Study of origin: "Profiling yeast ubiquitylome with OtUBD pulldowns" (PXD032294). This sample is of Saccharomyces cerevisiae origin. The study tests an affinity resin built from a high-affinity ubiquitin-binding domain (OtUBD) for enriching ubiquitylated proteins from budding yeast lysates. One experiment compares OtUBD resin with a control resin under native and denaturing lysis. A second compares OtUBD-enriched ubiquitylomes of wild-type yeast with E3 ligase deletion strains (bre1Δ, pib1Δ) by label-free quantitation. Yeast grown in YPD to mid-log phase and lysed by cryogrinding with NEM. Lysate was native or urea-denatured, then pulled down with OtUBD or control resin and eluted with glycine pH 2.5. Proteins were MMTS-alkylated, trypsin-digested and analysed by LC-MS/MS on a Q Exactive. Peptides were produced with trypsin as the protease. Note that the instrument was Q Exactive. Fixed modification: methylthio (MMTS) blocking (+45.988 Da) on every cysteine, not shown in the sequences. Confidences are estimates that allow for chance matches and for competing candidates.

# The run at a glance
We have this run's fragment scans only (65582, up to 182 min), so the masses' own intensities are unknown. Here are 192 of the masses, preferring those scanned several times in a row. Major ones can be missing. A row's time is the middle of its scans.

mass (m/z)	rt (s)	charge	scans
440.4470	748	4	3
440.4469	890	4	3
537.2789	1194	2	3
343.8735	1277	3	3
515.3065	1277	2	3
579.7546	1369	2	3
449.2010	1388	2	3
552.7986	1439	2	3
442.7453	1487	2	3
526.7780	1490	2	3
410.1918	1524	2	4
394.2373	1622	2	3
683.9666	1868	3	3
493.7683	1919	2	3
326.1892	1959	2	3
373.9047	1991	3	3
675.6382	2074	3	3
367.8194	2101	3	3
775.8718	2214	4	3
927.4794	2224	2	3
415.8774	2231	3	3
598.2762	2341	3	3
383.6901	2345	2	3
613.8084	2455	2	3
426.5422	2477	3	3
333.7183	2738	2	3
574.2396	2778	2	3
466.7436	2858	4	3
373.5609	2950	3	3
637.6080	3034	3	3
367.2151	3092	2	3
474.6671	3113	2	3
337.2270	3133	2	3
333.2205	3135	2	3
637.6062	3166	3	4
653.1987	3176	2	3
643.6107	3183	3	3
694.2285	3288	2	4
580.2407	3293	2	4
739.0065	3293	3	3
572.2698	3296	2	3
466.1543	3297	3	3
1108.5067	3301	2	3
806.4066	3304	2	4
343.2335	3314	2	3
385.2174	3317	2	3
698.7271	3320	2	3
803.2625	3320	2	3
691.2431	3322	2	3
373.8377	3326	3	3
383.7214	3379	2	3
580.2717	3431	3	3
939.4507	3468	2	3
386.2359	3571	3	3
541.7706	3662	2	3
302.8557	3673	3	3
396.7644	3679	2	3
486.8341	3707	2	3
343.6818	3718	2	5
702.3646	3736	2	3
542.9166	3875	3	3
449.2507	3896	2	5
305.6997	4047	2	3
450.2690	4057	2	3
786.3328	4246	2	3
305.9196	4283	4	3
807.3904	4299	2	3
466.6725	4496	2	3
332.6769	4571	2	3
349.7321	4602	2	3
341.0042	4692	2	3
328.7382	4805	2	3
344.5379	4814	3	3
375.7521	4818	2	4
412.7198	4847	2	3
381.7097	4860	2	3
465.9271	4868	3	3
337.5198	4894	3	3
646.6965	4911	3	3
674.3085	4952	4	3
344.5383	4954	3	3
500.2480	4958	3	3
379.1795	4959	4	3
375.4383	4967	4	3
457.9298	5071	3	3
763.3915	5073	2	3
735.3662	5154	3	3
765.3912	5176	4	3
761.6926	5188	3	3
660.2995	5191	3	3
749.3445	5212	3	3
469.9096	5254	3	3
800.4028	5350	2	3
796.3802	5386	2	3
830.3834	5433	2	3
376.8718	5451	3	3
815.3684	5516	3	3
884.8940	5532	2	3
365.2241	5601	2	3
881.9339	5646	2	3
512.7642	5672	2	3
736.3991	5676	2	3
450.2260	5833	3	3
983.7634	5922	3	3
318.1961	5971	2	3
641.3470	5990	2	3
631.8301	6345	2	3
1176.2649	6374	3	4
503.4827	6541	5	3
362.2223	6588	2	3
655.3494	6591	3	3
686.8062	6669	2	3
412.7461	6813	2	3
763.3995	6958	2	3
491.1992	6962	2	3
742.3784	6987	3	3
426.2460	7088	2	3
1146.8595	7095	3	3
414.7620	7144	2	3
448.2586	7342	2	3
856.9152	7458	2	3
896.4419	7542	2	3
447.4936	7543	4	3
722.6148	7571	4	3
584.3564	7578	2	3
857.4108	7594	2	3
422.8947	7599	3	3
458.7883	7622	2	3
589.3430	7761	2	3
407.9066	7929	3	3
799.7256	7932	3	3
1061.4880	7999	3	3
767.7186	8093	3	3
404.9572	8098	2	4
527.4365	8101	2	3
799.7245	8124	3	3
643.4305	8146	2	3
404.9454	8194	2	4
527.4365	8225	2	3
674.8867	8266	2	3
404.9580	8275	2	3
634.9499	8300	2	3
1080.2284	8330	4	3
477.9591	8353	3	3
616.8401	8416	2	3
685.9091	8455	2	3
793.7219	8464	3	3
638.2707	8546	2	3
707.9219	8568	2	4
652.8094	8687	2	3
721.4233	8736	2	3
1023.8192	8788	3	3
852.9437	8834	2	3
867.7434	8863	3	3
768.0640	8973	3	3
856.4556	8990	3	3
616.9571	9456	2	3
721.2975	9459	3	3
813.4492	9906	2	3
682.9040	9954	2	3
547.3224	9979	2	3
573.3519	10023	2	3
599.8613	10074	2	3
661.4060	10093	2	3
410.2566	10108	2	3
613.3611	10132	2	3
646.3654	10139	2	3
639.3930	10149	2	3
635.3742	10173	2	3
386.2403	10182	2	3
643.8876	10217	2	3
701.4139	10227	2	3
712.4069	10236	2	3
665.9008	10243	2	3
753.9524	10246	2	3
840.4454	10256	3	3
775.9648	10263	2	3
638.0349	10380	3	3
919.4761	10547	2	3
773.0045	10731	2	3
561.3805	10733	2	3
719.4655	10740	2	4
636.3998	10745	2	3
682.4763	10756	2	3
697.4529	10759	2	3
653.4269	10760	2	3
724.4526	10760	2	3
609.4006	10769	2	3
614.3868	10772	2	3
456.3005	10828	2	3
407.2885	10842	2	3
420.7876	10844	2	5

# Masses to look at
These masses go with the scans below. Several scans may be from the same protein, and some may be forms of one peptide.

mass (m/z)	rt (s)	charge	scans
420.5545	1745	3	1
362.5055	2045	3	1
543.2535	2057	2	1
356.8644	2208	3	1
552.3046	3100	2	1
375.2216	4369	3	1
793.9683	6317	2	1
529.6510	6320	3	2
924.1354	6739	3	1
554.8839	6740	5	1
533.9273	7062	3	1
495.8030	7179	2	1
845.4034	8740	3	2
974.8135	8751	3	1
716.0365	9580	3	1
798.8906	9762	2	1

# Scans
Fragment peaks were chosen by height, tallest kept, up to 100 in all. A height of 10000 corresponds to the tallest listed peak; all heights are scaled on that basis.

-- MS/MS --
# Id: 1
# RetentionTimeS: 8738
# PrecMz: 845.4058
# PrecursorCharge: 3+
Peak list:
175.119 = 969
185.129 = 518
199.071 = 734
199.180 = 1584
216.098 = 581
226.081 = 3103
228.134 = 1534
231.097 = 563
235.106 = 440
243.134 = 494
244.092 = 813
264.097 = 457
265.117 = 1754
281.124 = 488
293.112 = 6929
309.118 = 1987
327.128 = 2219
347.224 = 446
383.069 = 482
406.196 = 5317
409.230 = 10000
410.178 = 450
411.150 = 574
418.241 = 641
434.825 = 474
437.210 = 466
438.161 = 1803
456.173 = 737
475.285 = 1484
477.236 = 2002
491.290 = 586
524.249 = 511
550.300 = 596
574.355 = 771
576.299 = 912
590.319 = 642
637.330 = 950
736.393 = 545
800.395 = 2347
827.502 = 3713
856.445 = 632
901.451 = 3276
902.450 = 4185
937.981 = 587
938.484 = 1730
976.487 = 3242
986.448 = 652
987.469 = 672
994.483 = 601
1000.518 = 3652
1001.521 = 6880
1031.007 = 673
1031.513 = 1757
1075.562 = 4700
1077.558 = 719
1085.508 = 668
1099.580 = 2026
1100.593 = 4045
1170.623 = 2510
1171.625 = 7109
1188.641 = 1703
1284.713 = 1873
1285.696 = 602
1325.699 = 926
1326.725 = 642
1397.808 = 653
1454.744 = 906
Candidate: ENTEGEYSGIEHIVCPGVVQSIK - 90%
Protein: Isocitrate dehydrogenase [NAD] subunit 2, mitochondrial (IDH2, P28241)
Peak labels:
216.098 a2
226.081 b2-18
244.092 b2
327.128 b3-18
347.224 y3
437.210 internal GIEH
456.173 b4-18
475.285 y4
574.355 y5
827.502 y8
856.445 y16^2+
937.981 y17^2+
976.487 y9
1031.007 y19^2+
1075.562 y10
1170.623 y11-18
1171.625 y11-17
1188.641 y11
1325.699 y12
1454.744 y13

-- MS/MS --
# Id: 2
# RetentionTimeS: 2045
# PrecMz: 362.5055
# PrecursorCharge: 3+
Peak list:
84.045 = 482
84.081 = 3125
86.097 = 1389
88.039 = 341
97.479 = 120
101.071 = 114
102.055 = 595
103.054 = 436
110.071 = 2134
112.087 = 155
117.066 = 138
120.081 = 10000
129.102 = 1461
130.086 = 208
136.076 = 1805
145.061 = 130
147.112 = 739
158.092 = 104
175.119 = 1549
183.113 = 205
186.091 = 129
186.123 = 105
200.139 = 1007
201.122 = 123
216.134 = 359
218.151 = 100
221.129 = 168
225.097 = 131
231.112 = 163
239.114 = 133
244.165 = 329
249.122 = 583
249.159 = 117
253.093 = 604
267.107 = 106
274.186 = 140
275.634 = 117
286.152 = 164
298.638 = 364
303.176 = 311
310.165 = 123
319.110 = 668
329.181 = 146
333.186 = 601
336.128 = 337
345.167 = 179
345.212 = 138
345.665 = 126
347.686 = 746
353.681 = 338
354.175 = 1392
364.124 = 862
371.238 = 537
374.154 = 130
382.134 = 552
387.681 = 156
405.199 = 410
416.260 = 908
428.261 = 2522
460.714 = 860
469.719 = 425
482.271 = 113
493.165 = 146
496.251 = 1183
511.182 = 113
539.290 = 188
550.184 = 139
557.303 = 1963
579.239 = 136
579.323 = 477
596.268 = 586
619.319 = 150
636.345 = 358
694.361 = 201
Candidate: FEDHEGPVR - 99%
Protein: Coatomer subunit alpha (COP1, P53622)
Peak labels:
84.045 Imm-E-18
88.039 Imm-D
102.055 Imm-E
110.071 Imm-H
112.087 Imm-R-17
120.081 Imm-F
158.092 y1-17
175.119 y1
186.123 y3^2+
225.097 internal DH-28
239.114 internal HE-28
249.122 a2
253.093 internal DH
267.107 internal HE
274.186 y2
347.686 y6^2+
364.124 internal EDH-18
371.238 y3
382.134 internal EDH
405.199 y7^2+
428.261 y4
460.714 y8-18^2+
469.719 y8^2+
539.290 y5-18
557.303 y5
694.361 y6

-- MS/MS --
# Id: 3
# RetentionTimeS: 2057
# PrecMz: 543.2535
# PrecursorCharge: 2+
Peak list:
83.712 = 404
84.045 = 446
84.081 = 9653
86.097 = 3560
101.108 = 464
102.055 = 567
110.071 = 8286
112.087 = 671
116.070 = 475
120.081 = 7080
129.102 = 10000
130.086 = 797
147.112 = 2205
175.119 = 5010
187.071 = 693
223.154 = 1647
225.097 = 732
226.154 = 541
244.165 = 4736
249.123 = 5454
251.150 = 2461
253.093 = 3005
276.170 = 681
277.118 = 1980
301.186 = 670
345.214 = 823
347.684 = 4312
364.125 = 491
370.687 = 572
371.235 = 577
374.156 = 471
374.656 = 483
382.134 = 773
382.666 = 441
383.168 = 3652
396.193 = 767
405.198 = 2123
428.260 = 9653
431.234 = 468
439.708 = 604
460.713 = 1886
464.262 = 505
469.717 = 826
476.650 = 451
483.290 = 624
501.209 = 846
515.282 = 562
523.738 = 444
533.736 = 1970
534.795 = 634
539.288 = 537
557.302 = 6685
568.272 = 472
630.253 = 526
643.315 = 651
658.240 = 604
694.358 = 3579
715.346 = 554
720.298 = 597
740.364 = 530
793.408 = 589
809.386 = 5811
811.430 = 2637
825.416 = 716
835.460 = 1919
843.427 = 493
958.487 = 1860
Same neutral mass as scan 2, at another charge and at about the same time. Shared peaks include scan 2's y1, y3, y4, y5, y6, y6^2+, y7^2+ and y8^2+.
Candidate: FEDHEGPVR - 99%
Protein: Coatomer subunit alpha (COP1, P53622)
Peak labels:
84.045 Imm-E-18
102.055 Imm-E
110.071 Imm-H
112.087 Imm-R-17
120.081 Imm-F
175.119 y1
187.071 internal EG
225.097 internal DH-28
249.123 a2
253.093 internal DH
277.118 b2
347.684 y6^2+
364.125 internal EDH-18
371.235 y3
382.134 internal EDH
396.193 y7-18^2+
405.198 y7^2+
428.260 y4
460.713 y8-18^2+
469.717 y8^2+
539.288 y5-18
557.302 y5
630.253 a5
658.240 b5
694.358 y6
809.386 y7

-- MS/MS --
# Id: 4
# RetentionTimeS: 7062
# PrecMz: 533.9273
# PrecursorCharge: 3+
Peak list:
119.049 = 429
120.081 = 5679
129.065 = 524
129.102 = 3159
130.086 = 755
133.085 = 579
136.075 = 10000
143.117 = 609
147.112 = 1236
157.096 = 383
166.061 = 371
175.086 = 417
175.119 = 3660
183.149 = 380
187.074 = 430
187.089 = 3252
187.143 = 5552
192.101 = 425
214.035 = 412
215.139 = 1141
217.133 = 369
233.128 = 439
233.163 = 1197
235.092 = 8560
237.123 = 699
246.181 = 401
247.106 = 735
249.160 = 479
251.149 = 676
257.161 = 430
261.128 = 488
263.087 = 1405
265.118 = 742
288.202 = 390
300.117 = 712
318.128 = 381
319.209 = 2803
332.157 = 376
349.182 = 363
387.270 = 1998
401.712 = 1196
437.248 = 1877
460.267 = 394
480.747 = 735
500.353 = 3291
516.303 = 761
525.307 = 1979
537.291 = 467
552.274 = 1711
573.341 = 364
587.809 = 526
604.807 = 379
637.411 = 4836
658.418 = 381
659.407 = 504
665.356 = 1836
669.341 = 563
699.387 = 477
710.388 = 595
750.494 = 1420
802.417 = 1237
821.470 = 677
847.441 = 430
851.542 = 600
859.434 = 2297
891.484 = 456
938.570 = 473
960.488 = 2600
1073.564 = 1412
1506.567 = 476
Candidate: CLYTLTGHLDYVR - 99%
Protein: Coatomer subunit alpha (COP1, P53622)
Peak labels:
136.075 Imm-Y
175.119 y1
187.143 internal TL-28
215.139 internal TL
235.092 a2
237.123 internal YT-28
247.106 internal YT-18
251.149 internal HL
257.161 y2-17
263.087 b2
265.118 internal YT
401.712 y6^2+
437.248 y3
480.747 y8^2+
537.291 y9^2+
552.274 y4
587.809 y10^2+
665.356 y5
669.341 y11^2+
802.417 y6
859.434 y7
960.488 y8
1073.564 y9

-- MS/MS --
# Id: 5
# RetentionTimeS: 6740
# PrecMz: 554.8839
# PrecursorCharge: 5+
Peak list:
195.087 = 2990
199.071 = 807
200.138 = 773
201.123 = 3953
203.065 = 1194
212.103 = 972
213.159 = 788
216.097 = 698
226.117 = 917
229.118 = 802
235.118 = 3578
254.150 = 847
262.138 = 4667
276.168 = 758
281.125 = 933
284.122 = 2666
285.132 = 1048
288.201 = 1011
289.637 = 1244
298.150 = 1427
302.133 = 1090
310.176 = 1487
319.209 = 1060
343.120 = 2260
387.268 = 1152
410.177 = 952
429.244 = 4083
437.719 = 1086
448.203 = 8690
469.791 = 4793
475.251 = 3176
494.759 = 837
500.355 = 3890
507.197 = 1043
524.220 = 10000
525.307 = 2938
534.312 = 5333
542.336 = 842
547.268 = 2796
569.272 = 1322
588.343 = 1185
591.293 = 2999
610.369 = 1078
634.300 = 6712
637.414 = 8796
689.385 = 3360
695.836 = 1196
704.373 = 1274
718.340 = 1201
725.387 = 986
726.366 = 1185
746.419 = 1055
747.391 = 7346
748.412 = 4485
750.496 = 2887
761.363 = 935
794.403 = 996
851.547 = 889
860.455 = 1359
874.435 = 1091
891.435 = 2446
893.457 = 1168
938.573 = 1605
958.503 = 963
Candidate: GHTNNVDSVIFHPHQNLIISVGEDK - 90%
Protein: Coatomer subunit alpha (COP1, P53622)
Peak labels:
195.087 b2
262.138 y2
284.122 internal VDS-18
302.133 internal VDS
410.177 b4
448.203 y4
507.197 b5-17
524.220 b5
547.268 y5
634.300 y6
725.387 y13^2+
747.391 y7

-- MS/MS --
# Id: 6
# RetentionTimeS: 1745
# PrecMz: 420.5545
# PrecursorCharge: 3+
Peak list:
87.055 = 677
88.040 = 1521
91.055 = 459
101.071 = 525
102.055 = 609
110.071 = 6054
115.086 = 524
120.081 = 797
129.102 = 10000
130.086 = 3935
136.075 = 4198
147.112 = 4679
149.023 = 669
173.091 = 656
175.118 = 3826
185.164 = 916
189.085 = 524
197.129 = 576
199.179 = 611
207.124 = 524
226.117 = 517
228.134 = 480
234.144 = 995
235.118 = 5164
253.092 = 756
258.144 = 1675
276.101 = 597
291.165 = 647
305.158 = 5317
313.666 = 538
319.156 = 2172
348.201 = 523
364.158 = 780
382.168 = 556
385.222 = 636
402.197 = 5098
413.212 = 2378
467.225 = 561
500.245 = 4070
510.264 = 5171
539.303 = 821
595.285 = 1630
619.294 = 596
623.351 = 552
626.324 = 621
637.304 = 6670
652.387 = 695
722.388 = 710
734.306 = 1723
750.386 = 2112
Candidate: LRDDHLPHEK - 99%
Protein: AP-1 complex subunit gamma-1 (APL4, Q12028)
Peak labels:
88.040 Imm-D
102.055 Imm-E
110.071 Imm-H
129.102 y1-18
130.086 y1-17
147.112 y1
207.124 internal PH-28
235.118 internal PH
253.092 internal DH
258.144 y2-18
319.156 b5^2+
348.201 internal HLP
364.158 internal PHE
385.222 b3
413.212 y3
500.245 b4
510.264 y4
619.294 b5-18
623.351 y5
637.304 b5
722.388 a6
750.386 b6

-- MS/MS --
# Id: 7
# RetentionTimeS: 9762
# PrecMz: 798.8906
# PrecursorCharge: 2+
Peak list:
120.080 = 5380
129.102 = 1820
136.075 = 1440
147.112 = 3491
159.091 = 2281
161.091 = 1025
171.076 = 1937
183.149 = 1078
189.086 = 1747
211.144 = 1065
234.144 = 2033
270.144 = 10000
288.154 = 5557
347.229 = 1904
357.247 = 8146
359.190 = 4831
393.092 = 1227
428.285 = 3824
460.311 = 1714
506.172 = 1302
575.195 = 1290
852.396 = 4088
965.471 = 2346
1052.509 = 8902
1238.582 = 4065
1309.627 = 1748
Candidate: STVAWSICNEILSK - 99%
Protein: mRNA transport regulator MTR10 (MTR10, Q99189)
Peak labels:
129.102 y1-18
147.112 y1
159.091 Imm-W
161.091 a2
171.076 b2-18
189.086 b2
234.144 y2
270.144 b3-18
288.154 b3
347.229 y3
359.190 b4
460.311 y4
506.172 internal ICNE
852.396 y7
965.471 y8
1052.509 y9
1238.582 y10
1309.627 y11

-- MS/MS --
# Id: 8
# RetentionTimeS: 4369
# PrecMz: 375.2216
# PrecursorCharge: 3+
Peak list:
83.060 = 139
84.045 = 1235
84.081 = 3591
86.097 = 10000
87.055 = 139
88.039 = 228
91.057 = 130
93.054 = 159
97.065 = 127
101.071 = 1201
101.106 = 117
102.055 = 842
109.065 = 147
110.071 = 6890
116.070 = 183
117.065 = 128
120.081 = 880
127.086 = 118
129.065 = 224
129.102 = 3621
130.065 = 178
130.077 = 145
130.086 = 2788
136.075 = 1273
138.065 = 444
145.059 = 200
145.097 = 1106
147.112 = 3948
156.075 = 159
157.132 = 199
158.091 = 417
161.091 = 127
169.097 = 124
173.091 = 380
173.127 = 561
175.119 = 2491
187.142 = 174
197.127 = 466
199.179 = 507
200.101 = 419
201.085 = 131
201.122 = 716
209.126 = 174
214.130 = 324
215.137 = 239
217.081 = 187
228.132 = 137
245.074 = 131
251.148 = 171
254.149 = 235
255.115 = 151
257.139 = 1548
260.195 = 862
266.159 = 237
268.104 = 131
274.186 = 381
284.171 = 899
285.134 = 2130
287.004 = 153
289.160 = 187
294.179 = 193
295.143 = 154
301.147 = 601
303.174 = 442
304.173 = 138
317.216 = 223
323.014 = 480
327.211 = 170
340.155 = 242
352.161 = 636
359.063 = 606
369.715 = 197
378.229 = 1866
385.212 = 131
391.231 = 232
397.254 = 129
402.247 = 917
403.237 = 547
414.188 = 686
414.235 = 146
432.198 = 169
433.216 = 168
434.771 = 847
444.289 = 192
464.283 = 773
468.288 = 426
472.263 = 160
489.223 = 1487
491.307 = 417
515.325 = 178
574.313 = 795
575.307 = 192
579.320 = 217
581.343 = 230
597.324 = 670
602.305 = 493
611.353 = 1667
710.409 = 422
Candidate: TAQLIEALHK - 99%
Protein: Multisite-specific tRNA:(cytosine-C(5))-methyltransferase (NCL1, P38205)
Peak labels:
84.045 Imm-E-18
84.081 Imm-K-17
86.097 Imm-L/I
101.071 Imm-Q
101.106 Imm-K
102.055 Imm-E
110.071 Imm-H
129.102 y1-18
130.086 y1-17
145.097 a2
147.112 y1
173.091 b2
266.159 y2-18
284.171 y2
301.147 b3
397.254 y3
414.235 b4
468.288 y4
579.320 y5-18
597.324 y5
710.409 y6

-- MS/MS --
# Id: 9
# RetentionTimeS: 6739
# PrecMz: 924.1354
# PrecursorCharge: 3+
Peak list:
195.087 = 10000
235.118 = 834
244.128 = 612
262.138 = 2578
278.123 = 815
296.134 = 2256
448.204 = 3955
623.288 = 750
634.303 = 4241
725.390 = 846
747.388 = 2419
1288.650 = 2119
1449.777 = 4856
The same neutral mass as scan 5, at another charge and at about the same time. Shared peaks include scan 5's b2, y2, y4, y6, y7 and y13^2+.
Candidate: GHTNNVDSVIFHPHQNLIISVGEDK - 90%
Protein: Coatomer subunit alpha (COP1, P53622)
Peak labels:
195.087 b2
235.118 internal HP
244.128 y2-18
262.138 y2
278.123 b3-18
296.134 b3
448.204 y4
623.288 b6
634.303 y6
725.390 y13^2+
747.388 y7
1288.650 y23^2+
1449.777 y13

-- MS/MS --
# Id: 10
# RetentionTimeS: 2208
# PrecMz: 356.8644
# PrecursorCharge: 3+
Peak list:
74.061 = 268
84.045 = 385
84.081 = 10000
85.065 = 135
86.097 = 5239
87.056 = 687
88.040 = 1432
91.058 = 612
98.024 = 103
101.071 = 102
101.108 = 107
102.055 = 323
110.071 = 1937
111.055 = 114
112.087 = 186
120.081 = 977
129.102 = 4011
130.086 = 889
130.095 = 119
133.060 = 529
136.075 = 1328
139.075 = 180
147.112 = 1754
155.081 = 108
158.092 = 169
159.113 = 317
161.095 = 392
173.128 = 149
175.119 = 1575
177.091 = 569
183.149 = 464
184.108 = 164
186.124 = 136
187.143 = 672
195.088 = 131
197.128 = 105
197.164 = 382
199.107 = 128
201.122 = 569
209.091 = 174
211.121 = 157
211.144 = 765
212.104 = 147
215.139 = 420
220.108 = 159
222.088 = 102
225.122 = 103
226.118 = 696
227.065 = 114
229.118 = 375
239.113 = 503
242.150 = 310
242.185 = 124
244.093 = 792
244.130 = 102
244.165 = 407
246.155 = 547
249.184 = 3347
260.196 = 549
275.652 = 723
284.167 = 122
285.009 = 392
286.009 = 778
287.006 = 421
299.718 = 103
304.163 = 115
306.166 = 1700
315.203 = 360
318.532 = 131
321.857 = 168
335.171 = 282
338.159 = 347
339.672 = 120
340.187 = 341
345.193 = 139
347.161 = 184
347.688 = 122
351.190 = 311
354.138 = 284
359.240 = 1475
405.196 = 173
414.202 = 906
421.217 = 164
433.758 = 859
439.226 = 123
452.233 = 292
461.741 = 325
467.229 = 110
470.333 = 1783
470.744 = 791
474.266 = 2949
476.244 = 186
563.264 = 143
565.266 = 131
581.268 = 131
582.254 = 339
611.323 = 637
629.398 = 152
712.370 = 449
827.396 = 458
Candidate: KLDTHDLAR - 99%
Protein: Homoserine O-acetyltransferase (MET2, P08465)
Peak labels:
74.061 Imm-T
84.081 Imm-K-17
86.097 Imm-L/I
88.040 Imm-D
101.108 a1
110.071 Imm-H
112.087 Imm-R-17
158.092 y1-17
175.119 y1
242.185 b2
246.155 y2
306.166 y5^2+
340.187 b3-17
347.161 b6-17^2+
347.688 y6-18^2+
351.190 precursor-17^3+
354.138 internal DTH
359.240 y3
405.196 y7-18^2+
414.202 y7^2+
439.226 b8-17^2+
461.741 y8-18^2+
470.744 y8^2+
474.266 y4
611.323 y5
712.370 y6
827.396 y7

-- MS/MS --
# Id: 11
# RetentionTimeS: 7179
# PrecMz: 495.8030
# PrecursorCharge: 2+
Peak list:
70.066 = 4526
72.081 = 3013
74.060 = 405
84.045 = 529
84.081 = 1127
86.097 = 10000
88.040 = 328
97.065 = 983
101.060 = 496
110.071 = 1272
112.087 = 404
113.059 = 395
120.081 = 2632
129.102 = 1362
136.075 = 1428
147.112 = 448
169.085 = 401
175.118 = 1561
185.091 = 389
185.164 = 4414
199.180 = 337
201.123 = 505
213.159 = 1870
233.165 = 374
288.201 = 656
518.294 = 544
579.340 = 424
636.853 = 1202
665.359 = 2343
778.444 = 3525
Candidate: VIIFTELR - 99%
Protein: ATP-dependent DNA helicase MPH1 (MPH1, P40562)
Peak labels:
72.081 Imm-V
74.060 Imm-T
84.045 Imm-E-18
86.097 Imm-L/I
112.087 Imm-R-17
120.081 Imm-F
175.118 y1
185.164 a2
213.159 b2
288.201 y2
518.294 y4
665.359 y5
778.444 y6

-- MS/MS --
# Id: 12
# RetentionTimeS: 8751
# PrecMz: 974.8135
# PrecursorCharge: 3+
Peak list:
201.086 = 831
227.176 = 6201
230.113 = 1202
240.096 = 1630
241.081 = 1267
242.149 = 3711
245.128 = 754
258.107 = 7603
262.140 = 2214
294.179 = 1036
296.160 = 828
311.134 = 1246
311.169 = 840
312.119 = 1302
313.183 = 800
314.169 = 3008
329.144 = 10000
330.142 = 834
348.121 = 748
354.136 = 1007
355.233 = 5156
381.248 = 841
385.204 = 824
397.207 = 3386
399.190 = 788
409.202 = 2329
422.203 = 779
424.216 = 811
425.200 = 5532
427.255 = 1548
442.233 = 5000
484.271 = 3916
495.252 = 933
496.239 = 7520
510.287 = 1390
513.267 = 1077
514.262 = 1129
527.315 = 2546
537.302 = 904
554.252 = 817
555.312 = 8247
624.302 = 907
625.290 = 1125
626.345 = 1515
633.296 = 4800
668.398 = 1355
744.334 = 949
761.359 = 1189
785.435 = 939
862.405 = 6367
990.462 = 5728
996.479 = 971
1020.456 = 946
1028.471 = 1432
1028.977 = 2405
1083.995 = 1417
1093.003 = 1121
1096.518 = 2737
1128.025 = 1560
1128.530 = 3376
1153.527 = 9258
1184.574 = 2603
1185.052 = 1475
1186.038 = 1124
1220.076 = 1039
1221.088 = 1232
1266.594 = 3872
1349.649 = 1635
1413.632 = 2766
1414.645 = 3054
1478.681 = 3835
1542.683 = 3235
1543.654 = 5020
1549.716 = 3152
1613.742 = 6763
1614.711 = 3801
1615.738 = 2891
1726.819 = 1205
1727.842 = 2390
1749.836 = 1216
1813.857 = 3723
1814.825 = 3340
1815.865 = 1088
Candidate: LIQEALAQGNASLAEM[+15.9949]IYQTQHSFDK - 99%
Protein: Coatomer subunit alpha (COP1, P53622)
Peak labels:
201.086 internal EA
227.176 b2
230.113 internal QT
240.096 internal QE-18
242.149 internal IQ
258.107 internal QE
262.140 y2
296.160 internal EAL-18
311.134 internal QEA-18
314.169 internal EAL
329.144 internal QEA
330.142 internal GNAS
348.121 internal AEM[+15.9949]
355.233 b3
409.202 y3
484.271 b4
496.239 y4
527.315 a5
537.302 b5-18
555.312 b5
625.290 y10-17^2+
633.296 y5
668.398 b6
744.334 y6-17
761.359 y6
862.405 y7
990.462 y8
996.479 y18-64^2+
1028.471 y18^2+
1028.977 y18^2+ isotope
1083.995 y19-17^2+
1128.025 y20^2+
1128.530 y20^2+ isotope
1153.527 y9
1184.574 y21^2+
1220.076 y22^2+
1266.594 y10
1349.649 y11-64
1413.632 y11
1414.645 y11 isotope
1478.681 y12-64
1542.683 y12
1549.716 y13-64
1613.742 y13
1726.819 y14
1749.836 y15-64
1813.857 y15

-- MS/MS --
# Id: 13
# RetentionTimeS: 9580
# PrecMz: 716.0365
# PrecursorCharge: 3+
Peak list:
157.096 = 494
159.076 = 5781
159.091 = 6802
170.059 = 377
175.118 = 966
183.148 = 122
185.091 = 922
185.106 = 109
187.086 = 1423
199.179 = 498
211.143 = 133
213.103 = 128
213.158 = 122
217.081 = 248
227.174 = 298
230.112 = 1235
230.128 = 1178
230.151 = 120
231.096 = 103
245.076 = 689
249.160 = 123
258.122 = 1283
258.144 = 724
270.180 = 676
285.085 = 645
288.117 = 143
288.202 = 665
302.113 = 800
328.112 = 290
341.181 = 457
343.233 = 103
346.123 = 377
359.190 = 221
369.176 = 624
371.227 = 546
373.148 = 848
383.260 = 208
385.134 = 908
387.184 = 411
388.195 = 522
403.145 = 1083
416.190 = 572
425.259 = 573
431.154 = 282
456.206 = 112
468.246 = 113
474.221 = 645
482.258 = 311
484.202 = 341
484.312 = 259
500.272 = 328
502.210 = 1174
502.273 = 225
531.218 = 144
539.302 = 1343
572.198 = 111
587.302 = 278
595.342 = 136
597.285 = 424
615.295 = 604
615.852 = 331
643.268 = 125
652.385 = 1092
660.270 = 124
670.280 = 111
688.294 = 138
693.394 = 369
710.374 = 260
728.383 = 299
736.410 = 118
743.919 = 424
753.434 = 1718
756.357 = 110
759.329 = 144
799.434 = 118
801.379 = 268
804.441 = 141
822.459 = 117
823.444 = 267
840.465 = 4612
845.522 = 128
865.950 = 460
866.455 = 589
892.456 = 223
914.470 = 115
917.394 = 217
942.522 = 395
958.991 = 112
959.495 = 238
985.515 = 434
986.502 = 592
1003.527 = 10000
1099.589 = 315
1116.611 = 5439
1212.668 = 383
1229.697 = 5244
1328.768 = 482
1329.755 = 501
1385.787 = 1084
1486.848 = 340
Candidate: SAAWDETGVLIYSTLNHIR - 99%
Protein: Coatomer subunit alpha (COP1, P53622)
Peak labels:
157.096 internal GV
159.076 b2
159.091 Imm-W
175.118 y1
199.179 internal LI-28
213.158 internal VL
217.081 internal DE-28
227.174 internal LI
230.112 b3
230.128 internal AW-28
231.096 internal ET
245.076 internal DE
258.122 internal AW
258.144 internal TGV
270.180 internal GVL
288.117 internal ETG
288.202 y2
302.113 internal WD
328.112 internal DET-18
346.123 internal DET
371.227 internal TGVL
373.148 internal AWD
387.184 internal ETGV
388.195 a4
403.145 internal DETG
416.190 b4
425.259 y3
431.154 internal WDE
502.273 y8^2+
531.218 b5
539.302 y4
652.385 y5
693.394 y12^2+
736.410 y6-17
743.919 y13^2+
753.434 y6
799.434 y14-18^2+
822.459 y7-18
823.444 y7-17
840.465 y7
865.950 y15^2+
866.455 y15^2+ isotope
917.394 b9
958.991 y16^2+
959.495 y16^2+ isotope
985.515 y8-18
986.502 b18^2+
1003.527 y8
1099.589 y9-17
1116.611 y9
1212.668 y10-17
1229.697 y10
1328.768 y11
1385.787 y12
1486.848 y13

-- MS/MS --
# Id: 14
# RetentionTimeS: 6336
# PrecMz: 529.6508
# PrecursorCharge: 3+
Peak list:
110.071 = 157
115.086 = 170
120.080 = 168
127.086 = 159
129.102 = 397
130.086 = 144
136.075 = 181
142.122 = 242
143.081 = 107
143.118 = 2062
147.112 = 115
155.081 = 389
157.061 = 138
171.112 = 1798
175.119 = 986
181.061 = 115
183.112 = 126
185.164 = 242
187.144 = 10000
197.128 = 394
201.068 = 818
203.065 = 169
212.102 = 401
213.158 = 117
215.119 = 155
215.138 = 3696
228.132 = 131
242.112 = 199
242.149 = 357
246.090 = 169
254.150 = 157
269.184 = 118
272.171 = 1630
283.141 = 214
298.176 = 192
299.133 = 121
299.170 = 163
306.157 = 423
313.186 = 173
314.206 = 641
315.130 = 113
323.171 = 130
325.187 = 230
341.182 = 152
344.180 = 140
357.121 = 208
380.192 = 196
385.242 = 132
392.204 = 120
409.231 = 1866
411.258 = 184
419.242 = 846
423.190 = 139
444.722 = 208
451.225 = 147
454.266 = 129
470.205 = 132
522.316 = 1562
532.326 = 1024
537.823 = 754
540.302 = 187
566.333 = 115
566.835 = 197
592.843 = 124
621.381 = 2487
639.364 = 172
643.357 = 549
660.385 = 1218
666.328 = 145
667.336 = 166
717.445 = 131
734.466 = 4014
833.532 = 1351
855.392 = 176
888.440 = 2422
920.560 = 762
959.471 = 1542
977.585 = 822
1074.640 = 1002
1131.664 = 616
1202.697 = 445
Candidate: TIVAAGPGSVLVIHPR - 99%
Protein: Coatomer subunit alpha (COP1, P53622)
Peak labels:
110.071 Imm-H
115.086 internal AA-28
127.086 internal GP-28
143.081 internal AA
143.118 internal VA-28
155.081 internal GP
171.112 internal VA
175.119 y1
185.164 internal IV-28
187.144 a2
197.128 b2-18
212.102 internal GPG
213.158 internal IV
215.138 b2
242.112 internal PGS
242.149 internal VAA
272.171 y2
283.141 internal AGPG
299.133 internal GPGS
299.170 internal VAAG
314.206 b3
341.182 internal PGSV
385.242 b4
392.204 y3-17
409.231 y3
454.266 internal PGSVL
522.316 y4
537.823 y10^2+
566.333 y11^2+
592.843 y12-18^2+
621.381 y5
717.445 y6-17
734.466 y6
833.532 y7
920.560 y8
977.585 y9
1074.640 y10
1131.664 y11
1202.697 y12

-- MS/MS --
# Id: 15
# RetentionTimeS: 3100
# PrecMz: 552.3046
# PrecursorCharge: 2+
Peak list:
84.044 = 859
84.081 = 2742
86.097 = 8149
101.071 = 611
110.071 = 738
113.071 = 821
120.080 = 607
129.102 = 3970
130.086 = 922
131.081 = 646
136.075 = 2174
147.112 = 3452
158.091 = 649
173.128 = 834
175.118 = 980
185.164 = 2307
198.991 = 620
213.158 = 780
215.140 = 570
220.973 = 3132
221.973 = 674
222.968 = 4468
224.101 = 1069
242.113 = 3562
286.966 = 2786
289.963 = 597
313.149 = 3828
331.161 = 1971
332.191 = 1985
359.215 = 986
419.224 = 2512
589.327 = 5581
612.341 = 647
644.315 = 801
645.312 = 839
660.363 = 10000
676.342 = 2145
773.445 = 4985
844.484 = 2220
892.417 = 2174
Candidate: ASTAIAGISGQK - 99%
Protein: Homoserine O-acetyltransferase (MET2, P08465)
Peak labels:
84.044 Imm-Q-17
84.081 Imm-K-17
86.097 Imm-L/I
101.071 Imm-Q
129.102 y1-18
130.086 y1-17
131.081 a2
147.112 y1
242.113 b3-18
313.149 b4-18
331.161 b4
332.191 y3
419.224 y4
589.327 y6
660.363 y7
773.445 y8
844.484 y9

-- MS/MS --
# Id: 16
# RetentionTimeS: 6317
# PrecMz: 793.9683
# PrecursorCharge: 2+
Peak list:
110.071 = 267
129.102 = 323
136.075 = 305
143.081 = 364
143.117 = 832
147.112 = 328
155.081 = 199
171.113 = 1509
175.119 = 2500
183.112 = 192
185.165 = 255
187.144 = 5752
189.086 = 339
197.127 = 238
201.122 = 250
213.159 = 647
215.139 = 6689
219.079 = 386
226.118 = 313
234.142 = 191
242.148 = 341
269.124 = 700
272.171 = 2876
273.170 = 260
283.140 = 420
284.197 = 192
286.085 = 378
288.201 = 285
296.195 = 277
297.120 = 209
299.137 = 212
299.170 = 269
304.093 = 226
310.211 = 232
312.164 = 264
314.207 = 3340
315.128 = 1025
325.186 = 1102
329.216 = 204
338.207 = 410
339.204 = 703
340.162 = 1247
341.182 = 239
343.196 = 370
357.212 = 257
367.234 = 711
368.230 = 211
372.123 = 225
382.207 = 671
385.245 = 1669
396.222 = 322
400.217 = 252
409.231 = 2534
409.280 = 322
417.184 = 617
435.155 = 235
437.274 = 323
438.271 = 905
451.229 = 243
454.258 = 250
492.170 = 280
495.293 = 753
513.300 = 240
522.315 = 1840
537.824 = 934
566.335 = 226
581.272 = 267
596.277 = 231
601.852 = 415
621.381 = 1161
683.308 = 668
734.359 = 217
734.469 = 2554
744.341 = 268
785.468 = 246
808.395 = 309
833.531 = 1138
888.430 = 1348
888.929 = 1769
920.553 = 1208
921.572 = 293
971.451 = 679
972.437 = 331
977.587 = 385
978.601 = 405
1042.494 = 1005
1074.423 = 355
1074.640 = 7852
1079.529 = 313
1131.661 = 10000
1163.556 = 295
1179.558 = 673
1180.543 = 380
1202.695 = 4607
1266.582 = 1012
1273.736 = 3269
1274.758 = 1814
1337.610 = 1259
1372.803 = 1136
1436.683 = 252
Same neutral mass as scan 14, at another charge and at about the same time. Recurring here: that scan's y6, y7, y9, y10, y10^2+, y11, y11^2+ and y12.
Candidate: TIVAAGPGSVLVIHPR - 90%
Protein: Coatomer subunit alpha (COP1, P53622)
Peak labels:
110.071 Imm-H
143.081 internal AA
143.117 internal VA-28
155.081 internal GP
171.113 internal VA
175.119 y1
185.165 internal IV-28
187.144 a2
197.127 b2-18
213.159 internal IV
215.139 b2
226.118 internal AGP
242.148 internal VAA
272.171 y2
283.140 internal AGPG
284.197 internal IVA
296.195 b3-18
299.137 internal GPGS
299.170 internal VAAG
314.207 b3
341.182 internal PGSV
357.212 internal GSVL
367.234 b4-18
385.245 b4
409.231 y3
438.271 b5-18
495.293 b6-18
513.300 b6
522.315 y4
537.824 y10^2+
566.335 y11^2+
601.852 y12^2+
621.381 y5
734.469 y6
833.531 y7
977.587 y9
1074.640 y10
1131.661 y11
1202.695 y12
1273.736 y13
1372.803 y14

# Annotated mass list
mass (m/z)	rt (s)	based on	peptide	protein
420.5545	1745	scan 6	LRDDHLPHEK	APL4
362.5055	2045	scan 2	FEDHEGPVR	COP1
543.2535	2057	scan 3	FEDHEGPVR	COP1
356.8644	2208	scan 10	KLDTHDLAR	MET2
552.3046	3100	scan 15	ASTAIAGISGQK	MET2
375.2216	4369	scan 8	TAQLIEALHK	NCL1
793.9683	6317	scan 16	TIVAAGPGSVLVIHPR	COP1
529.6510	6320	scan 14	TIVAAGPGSVLVIHPR	COP1
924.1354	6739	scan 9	GHTNNVDSVIFHPHQNLIISVGEDK	COP1
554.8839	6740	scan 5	GHTNNVDSVIFHPHQNLIISVGEDK	COP1
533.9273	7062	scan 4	CLYTLTGHLDYVR	COP1
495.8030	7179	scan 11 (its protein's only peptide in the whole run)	VIIFTELR	MPH1 (rests on one peptide)
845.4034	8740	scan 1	ENTEGEYSGIEHIVCPGVVQSIK	IDH2
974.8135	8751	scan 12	LIQEALAQGNASLAEM[+15.9949]IYQTQHSFDK	COP1
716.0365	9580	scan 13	SAAWDETGVLIYSTLNHIR	COP1
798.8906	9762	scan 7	STVAWSICNEILSK	MTR10

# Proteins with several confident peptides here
- Scans 2, 3, 4, 5, 9, 12, 13, 14 and 16: 6 peptides of Coatomer subunit alpha (COP1, P53622). These scans cover residues 49-57, 87-99, 251-275, 459-474, 536-554 and 681-706 of its 1201 residues.
- Scans 10 and 15: 2 peptides of Homoserine O-acetyltransferase (MET2, P08465). These scans cover residues 289-300 and 368-376 of its 486 residues.